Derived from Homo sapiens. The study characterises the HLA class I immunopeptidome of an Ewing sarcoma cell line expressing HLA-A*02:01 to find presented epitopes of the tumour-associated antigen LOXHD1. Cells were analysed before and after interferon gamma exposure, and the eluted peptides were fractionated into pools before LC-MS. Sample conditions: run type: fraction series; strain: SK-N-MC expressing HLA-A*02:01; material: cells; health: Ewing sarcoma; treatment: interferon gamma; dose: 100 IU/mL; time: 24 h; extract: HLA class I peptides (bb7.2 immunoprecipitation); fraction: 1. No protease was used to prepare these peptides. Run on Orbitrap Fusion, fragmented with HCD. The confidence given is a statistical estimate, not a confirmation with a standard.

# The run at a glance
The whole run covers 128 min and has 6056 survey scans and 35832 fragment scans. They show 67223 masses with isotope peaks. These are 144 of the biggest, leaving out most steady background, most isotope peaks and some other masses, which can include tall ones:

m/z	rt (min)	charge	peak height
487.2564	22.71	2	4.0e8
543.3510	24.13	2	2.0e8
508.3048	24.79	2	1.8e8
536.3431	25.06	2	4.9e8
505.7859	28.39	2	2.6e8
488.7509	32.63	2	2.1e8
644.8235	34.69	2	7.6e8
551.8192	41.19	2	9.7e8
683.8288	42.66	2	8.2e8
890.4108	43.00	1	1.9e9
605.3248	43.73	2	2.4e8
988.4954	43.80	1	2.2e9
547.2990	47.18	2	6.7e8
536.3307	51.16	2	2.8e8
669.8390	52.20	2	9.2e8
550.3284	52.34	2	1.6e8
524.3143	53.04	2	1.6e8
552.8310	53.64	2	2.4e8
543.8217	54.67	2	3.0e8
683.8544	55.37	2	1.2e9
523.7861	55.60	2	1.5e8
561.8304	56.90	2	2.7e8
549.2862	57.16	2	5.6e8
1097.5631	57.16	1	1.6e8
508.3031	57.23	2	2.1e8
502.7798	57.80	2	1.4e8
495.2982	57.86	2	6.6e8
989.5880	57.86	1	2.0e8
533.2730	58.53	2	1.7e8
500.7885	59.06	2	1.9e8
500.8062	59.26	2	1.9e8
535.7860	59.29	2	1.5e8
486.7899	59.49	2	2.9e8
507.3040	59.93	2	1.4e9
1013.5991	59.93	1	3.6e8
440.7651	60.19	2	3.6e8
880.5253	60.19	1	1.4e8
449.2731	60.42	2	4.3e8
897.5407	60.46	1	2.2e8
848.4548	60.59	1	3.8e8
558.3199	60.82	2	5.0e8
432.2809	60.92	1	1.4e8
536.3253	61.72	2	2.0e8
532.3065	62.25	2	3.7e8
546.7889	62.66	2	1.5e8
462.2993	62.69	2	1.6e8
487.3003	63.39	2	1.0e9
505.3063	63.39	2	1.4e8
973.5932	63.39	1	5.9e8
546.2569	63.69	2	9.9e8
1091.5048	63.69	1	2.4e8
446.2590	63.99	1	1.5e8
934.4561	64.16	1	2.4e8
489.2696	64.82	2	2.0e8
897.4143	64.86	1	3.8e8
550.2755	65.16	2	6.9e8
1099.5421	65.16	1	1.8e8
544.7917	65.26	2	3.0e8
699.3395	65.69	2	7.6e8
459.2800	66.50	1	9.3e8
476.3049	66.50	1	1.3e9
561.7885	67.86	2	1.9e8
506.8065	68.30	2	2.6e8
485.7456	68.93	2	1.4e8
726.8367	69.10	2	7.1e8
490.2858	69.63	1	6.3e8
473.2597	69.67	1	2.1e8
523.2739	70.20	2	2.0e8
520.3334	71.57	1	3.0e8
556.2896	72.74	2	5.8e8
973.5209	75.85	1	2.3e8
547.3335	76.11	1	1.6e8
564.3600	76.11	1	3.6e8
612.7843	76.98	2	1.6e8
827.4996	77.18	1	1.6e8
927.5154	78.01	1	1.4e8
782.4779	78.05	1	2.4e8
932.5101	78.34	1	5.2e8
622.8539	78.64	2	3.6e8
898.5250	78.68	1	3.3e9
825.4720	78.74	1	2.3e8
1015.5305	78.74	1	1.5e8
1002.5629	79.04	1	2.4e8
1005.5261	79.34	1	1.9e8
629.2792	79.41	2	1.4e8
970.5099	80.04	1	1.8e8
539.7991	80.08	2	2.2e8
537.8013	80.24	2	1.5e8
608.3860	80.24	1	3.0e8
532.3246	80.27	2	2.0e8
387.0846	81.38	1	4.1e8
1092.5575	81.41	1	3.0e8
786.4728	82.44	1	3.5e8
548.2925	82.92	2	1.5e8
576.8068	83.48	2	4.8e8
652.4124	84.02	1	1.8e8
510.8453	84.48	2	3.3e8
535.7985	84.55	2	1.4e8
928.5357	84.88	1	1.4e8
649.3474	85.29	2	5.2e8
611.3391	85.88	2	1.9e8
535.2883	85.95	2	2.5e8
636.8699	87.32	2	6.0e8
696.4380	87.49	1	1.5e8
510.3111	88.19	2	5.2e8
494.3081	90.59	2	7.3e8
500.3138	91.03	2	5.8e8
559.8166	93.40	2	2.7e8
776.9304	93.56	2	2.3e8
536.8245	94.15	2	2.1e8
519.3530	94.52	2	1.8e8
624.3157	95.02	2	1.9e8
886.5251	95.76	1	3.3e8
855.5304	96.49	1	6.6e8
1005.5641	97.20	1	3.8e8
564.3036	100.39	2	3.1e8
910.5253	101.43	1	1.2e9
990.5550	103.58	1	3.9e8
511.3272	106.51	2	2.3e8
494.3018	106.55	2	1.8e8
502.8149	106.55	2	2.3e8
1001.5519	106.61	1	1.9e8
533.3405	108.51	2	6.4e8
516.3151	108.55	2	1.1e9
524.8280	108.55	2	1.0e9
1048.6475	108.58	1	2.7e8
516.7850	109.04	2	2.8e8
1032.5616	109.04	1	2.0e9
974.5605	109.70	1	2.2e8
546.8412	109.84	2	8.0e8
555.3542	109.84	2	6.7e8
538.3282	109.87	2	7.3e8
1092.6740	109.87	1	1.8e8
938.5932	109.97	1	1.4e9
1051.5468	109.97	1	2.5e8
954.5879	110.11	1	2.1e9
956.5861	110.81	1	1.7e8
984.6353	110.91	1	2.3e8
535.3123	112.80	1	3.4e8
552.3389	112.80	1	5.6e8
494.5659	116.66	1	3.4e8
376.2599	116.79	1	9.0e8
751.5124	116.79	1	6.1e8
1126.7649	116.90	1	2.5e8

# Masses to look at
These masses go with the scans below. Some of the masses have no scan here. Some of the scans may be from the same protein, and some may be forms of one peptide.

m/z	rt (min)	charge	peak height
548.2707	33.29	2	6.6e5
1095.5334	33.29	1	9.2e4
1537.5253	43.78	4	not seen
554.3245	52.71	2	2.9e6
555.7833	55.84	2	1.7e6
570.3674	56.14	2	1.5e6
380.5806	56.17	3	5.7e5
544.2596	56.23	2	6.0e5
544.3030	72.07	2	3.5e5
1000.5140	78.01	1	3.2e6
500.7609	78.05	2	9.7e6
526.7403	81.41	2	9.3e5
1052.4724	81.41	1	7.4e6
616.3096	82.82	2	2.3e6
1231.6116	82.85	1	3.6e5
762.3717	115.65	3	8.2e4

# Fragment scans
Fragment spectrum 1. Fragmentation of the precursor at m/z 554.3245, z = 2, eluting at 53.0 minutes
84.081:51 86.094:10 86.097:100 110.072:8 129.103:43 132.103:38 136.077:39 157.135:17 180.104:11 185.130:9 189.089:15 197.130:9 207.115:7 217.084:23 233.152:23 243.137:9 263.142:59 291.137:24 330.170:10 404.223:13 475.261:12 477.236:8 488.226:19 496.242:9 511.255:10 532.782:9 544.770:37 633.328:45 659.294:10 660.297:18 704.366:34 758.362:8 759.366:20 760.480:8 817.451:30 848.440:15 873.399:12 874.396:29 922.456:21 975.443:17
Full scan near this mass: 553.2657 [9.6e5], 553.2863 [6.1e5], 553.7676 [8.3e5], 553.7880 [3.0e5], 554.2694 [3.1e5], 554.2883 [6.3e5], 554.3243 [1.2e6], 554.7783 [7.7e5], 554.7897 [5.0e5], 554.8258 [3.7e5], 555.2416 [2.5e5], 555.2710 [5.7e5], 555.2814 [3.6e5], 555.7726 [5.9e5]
Peak labels:
132.10  y(1)+ +I
760.48  b(6)+
243.14  y(2)-H2O+
330.17  y(3)-H2O+
848.44  y(7)-H2O+
84.08  immonium K-NH3
86.10  immonium L/I
136.08  immonium Y
Match: KLKNYISEI, fairly high

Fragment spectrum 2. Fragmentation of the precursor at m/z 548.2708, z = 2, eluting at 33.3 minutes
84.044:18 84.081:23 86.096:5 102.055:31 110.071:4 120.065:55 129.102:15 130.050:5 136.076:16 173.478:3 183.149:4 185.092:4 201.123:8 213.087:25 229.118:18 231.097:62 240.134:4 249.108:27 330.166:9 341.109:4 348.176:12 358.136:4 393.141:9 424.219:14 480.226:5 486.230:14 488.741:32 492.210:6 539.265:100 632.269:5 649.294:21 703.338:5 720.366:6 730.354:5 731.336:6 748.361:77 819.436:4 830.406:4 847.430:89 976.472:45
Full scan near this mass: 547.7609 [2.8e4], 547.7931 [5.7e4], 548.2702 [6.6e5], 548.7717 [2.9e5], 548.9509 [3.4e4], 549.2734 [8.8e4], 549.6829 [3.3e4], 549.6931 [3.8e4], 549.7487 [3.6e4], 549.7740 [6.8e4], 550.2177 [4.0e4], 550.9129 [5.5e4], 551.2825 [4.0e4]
Peak labels:
120.07  y(1)+ +T
249.11  y(2)+ +E
348.18  y(3)+ +V
486.23  b(4)+
649.29  b(5)+ +Y
748.36  b(6)+ +V
847.43  b(7)+ +V
424.22  b(7)++
976.47  b(8)+ +E
488.74  b(8)++
102.06  y(1)-H2O+
231.10  y(2)-H2O+
330.17  y(3)-H2O+
240.13  b(2)-NH3+
632.27  b(5)-NH3+
730.35  b(6)-H2O+
731.34  b(6)-NH3+
830.41  b(7)-NH3+
480.23  b(8)-NH3++
720.37  a(6)+
819.44  a(7)+
539.27  precursor-H2O++
201.12  int(VE-CO)
229.12  int(VE)
358.14  int(QND)
393.14  int(NDY)
492.21  int(NDYV)
84.04  immonium E-H2O
84.08  immonium K-NH3
136.08  immonium Y
Match: KQNDYVVET, high

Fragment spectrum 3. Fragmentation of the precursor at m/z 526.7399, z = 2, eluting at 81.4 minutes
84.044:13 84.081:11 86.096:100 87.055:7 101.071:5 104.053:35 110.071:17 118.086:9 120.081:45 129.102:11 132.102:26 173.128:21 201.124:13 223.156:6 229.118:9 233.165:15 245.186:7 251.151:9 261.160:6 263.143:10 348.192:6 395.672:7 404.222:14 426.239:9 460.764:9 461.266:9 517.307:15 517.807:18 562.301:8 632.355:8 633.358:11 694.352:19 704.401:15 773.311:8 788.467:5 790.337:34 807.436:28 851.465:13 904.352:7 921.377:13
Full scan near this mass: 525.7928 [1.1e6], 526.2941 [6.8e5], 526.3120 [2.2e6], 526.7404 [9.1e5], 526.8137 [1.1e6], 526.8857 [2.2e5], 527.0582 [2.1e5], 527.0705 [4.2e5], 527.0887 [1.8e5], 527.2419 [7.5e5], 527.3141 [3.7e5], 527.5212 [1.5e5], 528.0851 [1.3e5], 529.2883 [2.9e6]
Peak labels:
132.10  y(1)+ +L
263.14  y(2)+ +M
261.16  b(2)+ +FL
790.34  b(7)+
921.38  b(8)+ +M
773.31  b(7)-NH3+
904.35  b(8)-NH3+
233.17  a(2)+
348.19  a(3)+
201.12  int(LD-CO)
229.12  int(LD)
84.04  immonium Q-NH3
86.10  immonium L/I
87.06  immonium N
101.07  immonium Q
104.05  immonium M
120.08  immonium F
Match: FLDDGNQML, fairly high

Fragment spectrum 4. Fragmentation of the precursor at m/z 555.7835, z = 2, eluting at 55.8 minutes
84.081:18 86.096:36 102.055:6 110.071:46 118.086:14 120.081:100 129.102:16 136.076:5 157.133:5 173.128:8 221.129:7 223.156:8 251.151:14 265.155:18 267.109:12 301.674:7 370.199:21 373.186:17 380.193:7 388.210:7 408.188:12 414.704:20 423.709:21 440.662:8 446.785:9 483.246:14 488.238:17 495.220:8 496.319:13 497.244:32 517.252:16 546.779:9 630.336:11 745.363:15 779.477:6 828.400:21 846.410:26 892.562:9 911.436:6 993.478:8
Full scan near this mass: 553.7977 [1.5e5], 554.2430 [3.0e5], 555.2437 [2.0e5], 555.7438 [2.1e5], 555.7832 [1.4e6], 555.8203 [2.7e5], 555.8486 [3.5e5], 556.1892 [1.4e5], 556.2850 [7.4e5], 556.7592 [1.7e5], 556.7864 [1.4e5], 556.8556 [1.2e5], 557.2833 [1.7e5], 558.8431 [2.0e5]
Peak labels:
118.09  y(1)+ +V
265.16  y(2)+ +F
251.15  b(2)+ +HL
388.21  b(3)+ +H
517.25  b(4)+ +E
630.34  b(5)+ +I
745.36  b(6)+ +D
373.19  b(6)++
846.41  b(7)+ +T
423.71  b(7)++
993.48  b(8)+ +F
497.24  b(8)++
370.20  b(3)-H2O+
828.40  b(7)-H2O+
414.70  b(7)-H2O++
488.24  b(8)-H2O++
223.16  a(2)+
546.78  precursor-H2O++
267.11  int(HE)
380.19  int(LHE)
495.22  int(HEID)
86.10  immonium L/I
102.06  immonium E
110.07  immonium H
120.08  immonium F
Match: HLHEIDTFV, high

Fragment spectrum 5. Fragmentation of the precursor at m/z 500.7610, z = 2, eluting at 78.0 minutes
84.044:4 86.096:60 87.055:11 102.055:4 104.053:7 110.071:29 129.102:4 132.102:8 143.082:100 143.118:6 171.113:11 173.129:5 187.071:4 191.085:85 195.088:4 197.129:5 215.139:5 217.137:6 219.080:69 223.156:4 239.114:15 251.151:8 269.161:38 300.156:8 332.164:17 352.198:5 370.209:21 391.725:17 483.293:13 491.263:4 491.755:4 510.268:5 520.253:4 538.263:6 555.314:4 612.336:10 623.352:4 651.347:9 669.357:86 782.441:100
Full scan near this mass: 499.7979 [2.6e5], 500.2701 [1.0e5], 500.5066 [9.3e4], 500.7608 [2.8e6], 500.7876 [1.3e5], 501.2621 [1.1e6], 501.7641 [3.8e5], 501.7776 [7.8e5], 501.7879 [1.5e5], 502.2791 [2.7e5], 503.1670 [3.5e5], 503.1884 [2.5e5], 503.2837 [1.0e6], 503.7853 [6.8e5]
Peak labels:
132.10  y(1)+ +L
269.16  y(2)+ +H
370.21  y(3)+ +T
483.29  y(4)+ +I
612.34  y(5)+ +E
669.36  y(6)+ +G
782.44  y(7)+ +L
391.73  y(7)++
219.08  b(2)+ +SM
332.16  b(3)+ +L
251.15  y(2)-H2O+
352.20  y(3)-H2O+
651.35  y(6)-H2O+
191.09  a(2)+
491.76  precursor-H2O++
143.12  int(LG-CO)
171.11  int(LG)
187.07  int(GE)
197.13  int(IT-H2O)
215.14  int(IT)
239.11  int(TH)
300.16  int(LGE)
84.04  immonium E-H2O
86.10  immonium L/I
102.06  immonium E
104.05  immonium M
110.07  immonium H
Match: SMLGEITHL, high

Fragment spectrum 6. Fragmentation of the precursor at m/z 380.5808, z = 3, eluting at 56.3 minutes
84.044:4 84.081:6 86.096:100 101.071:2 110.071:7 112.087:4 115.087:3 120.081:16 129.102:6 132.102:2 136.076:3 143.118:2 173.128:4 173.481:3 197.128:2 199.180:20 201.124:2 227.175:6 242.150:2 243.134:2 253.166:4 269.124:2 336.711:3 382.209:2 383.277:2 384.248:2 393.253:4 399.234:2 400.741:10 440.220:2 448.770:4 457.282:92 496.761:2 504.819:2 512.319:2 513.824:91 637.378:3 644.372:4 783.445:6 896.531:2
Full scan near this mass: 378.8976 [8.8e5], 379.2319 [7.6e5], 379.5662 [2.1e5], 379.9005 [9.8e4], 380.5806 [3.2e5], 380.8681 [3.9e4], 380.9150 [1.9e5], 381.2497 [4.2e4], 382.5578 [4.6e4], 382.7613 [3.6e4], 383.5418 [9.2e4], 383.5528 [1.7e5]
Peak labels:
132.10  y(1)+ +L
644.37  y(5)+
400.74  y(6)++ +R
457.28  y(7)++ +L
513.82  y(8)++ +L
227.18  b(2)+ +IL
504.82  b(8)++
242.15  y(2)-H2O+
243.13  y(2)-NH3+
399.23  y(3)-NH3+
783.45  y(6)-NH3+
896.53  y(7)-NH3+
448.77  y(7)-NH3++
199.18  a(2)+
383.28  int(LLR)
512.32  int(LLRE)
84.04  immonium E-H2O
86.10  immonium L/I
101.07  immonium Q
112.09  immonium R-NH3
Match: ILLREVRQL, high

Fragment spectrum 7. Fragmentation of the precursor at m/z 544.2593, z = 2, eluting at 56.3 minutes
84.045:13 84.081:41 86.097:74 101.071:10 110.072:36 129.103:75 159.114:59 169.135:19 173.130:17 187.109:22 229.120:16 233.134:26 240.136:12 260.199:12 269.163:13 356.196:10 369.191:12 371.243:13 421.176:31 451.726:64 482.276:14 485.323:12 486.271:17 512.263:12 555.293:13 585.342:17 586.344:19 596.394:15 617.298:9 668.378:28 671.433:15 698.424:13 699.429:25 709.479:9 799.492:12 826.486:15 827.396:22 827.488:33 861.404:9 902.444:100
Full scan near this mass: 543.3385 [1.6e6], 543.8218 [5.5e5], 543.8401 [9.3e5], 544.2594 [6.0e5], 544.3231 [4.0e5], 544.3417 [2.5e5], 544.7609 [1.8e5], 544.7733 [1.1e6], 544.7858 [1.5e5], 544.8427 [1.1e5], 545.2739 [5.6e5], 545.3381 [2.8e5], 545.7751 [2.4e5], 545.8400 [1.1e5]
Peak labels:
269.16  y(2)+ +HI
356.20  y(3)+ +S
827.40  y(7)+
233.13  a(2)+
84.05  immonium E-H2O
86.10  immonium L/I
110.07  immonium H
Match: M[+15.9949]LNDELSHI, fairly high

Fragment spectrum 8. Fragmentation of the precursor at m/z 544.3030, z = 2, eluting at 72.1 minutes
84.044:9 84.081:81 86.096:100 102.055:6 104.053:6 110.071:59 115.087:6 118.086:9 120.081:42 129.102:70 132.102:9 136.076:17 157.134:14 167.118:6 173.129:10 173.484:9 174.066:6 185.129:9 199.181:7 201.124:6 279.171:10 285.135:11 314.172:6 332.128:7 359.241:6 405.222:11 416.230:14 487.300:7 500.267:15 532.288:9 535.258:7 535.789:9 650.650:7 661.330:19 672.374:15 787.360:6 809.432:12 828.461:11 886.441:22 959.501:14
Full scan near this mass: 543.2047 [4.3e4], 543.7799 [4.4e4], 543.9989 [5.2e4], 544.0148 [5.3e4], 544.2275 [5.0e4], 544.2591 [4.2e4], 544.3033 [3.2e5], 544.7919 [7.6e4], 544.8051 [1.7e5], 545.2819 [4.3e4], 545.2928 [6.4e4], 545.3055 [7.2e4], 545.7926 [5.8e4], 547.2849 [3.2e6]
Peak labels:
132.10  y(1)+ +L
279.17  y(2)+ +F
416.23  y(3)+ +H
828.46  y(7)+
959.50  y(8)+ +M
672.37  b(6)+
809.43  b(7)+ +H
405.22  b(7)++
535.79  precursor-NH3++
285.14  int(HF)
314.17  int(AEL)
332.13  int(MAE)
84.04  immonium E-H2O
84.08  immonium K-NH3
86.10  immonium L/I
102.06  immonium E
104.05  immonium M
110.07  immonium H
120.08  immonium F
Match: KMAELVHFL, high

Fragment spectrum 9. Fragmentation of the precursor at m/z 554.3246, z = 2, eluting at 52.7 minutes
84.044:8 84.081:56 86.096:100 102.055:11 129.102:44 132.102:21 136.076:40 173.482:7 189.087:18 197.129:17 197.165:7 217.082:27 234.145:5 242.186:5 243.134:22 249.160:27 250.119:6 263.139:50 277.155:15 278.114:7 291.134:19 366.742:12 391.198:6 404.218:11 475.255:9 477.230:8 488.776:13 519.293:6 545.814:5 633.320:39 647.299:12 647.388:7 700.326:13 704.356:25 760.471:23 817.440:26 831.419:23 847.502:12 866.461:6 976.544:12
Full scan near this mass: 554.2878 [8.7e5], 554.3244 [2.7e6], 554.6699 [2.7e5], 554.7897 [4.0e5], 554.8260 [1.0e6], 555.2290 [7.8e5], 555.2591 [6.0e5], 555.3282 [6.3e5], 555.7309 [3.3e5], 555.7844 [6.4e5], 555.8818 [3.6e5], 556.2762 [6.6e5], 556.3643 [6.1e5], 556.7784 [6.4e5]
Peak labels:
132.10  y(1)+ +I
866.46  y(7)+
242.19  b(2)+ +KL
647.39  b(5)+ +KNY
760.47  b(6)+ +I
847.50  b(7)+ +S
976.54  b(8)+ +E
488.78  b(8)++
243.13  y(2)-H2O+
545.81  precursor-NH3++
391.20  int(NYI)
519.29  int(LKNY)
84.04  immonium E-H2O
84.08  immonium K-NH3
86.10  immonium L/I
102.06  immonium E
136.08  immonium Y
Match: KLKNYISEI, high

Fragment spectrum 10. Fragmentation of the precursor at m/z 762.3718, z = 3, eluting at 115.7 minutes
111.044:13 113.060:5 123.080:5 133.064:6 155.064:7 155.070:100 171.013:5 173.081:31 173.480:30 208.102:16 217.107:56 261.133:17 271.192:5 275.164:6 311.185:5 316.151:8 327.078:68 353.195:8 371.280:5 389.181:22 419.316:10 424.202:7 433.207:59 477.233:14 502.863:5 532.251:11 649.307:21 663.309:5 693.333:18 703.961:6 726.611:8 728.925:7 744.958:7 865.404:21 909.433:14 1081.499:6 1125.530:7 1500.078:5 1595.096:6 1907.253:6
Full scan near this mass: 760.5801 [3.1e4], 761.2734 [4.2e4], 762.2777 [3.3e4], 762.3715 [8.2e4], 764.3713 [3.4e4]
Peak labels: -
Match: not identified

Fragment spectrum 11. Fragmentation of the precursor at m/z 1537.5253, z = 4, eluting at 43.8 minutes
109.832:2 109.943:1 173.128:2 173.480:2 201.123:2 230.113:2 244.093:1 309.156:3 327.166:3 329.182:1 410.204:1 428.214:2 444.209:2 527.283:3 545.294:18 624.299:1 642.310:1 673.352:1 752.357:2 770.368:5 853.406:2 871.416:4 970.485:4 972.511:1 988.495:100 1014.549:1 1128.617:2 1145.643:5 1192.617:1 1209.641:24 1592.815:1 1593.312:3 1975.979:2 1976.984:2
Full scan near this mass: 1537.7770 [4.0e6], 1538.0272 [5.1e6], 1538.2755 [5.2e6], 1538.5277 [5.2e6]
Peak labels: -
Match: unassigned

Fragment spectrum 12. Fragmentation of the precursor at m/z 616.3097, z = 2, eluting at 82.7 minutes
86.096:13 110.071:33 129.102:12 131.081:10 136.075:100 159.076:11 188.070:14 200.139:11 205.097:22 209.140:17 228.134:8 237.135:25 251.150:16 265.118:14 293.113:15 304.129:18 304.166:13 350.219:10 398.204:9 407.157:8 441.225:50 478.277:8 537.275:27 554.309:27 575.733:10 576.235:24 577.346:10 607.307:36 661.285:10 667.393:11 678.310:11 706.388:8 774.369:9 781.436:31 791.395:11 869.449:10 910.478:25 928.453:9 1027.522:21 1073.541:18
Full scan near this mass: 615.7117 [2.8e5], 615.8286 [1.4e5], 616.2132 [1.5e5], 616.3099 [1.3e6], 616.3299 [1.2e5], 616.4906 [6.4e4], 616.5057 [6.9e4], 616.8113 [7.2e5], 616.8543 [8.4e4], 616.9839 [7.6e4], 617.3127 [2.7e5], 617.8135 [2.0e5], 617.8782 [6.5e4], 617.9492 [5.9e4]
Peak labels:
205.10  y(1)+ +W
304.17  y(2)+ +V
441.23  y(3)+ +H
554.31  y(4)+ +I
667.39  y(5)+ +L
781.44  y(6)+ +N
910.48  y(7)+ +E
1073.54  y(8)+ +Y
537.28  y(8)++
159.08  b(2)+ +GT
678.31  b(6)+
791.40  b(7)+ +I
928.45  b(8)+ +H
1027.52  b(9)+ +V
304.13  b(3)-H2O+
661.29  b(6)-NH3+
774.37  b(7)-NH3+
131.08  a(2)+
607.31  precursor-H2O++
200.14  int(NL-CO)
209.14  int(HV-CO)
228.13  int(NL)
237.14  int(HV)
251.15  int(IH)
265.12  int(TY)
293.11  int(YE)
350.22  int(IHV)
407.16  int(YEN)
478.28  int(NLIH)
86.10  immonium L/I
110.07  immonium H
136.08  immonium Y
Match: GTYENLIHVW, high

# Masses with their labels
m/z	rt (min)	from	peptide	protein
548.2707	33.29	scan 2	KQNDYVVET	DYNC2H1
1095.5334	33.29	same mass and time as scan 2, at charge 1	KQNDYVVET	DYNC2H1
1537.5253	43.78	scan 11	unknown	-
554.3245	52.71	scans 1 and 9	KLKNYISEI	DYNC2H1
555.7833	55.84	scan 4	HLHEIDTFV	DYNC2H1
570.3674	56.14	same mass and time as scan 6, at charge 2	ILLREVRQL	DYNC2H1
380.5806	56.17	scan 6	ILLREVRQL	DYNC2H1
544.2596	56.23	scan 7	M[+15.9949]LNDELSHI	TRAF7
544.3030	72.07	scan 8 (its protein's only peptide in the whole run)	KMAELVHFL	MAGEA12 (rests on one peptide)
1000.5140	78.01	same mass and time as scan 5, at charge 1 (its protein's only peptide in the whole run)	SMLGEITHL	MTSS1 (rests on one peptide)
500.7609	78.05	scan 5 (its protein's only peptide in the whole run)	SMLGEITHL	MTSS1 (rests on one peptide)
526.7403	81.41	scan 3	FLDDGNQML	DYNC2H1
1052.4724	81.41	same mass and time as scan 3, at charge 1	FLDDGNQML	DYNC2H1
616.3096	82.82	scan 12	GTYENLIHVW	TRAF7
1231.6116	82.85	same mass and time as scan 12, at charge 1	GTYENLIHVW	TRAF7
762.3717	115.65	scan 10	unknown	-

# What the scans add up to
- Scans 1, 2, 3, 4, 6 and 9: 5 peptides of Cytoplasmic dynein 2 heavy chain 1 (DYNC2H1, Q8NCM8). These scans cover residues 42-50, 402-410, 581-589, 941-949 and 2158-2166 of its 4307 residues.
- Scans 7 and 12: 2 peptides of E3 ubiquitin-protein ligase TRAF7 (TRAF7, Q6Q0C0). These scans cover residues 360-368 and 575-584 of its 670 residues.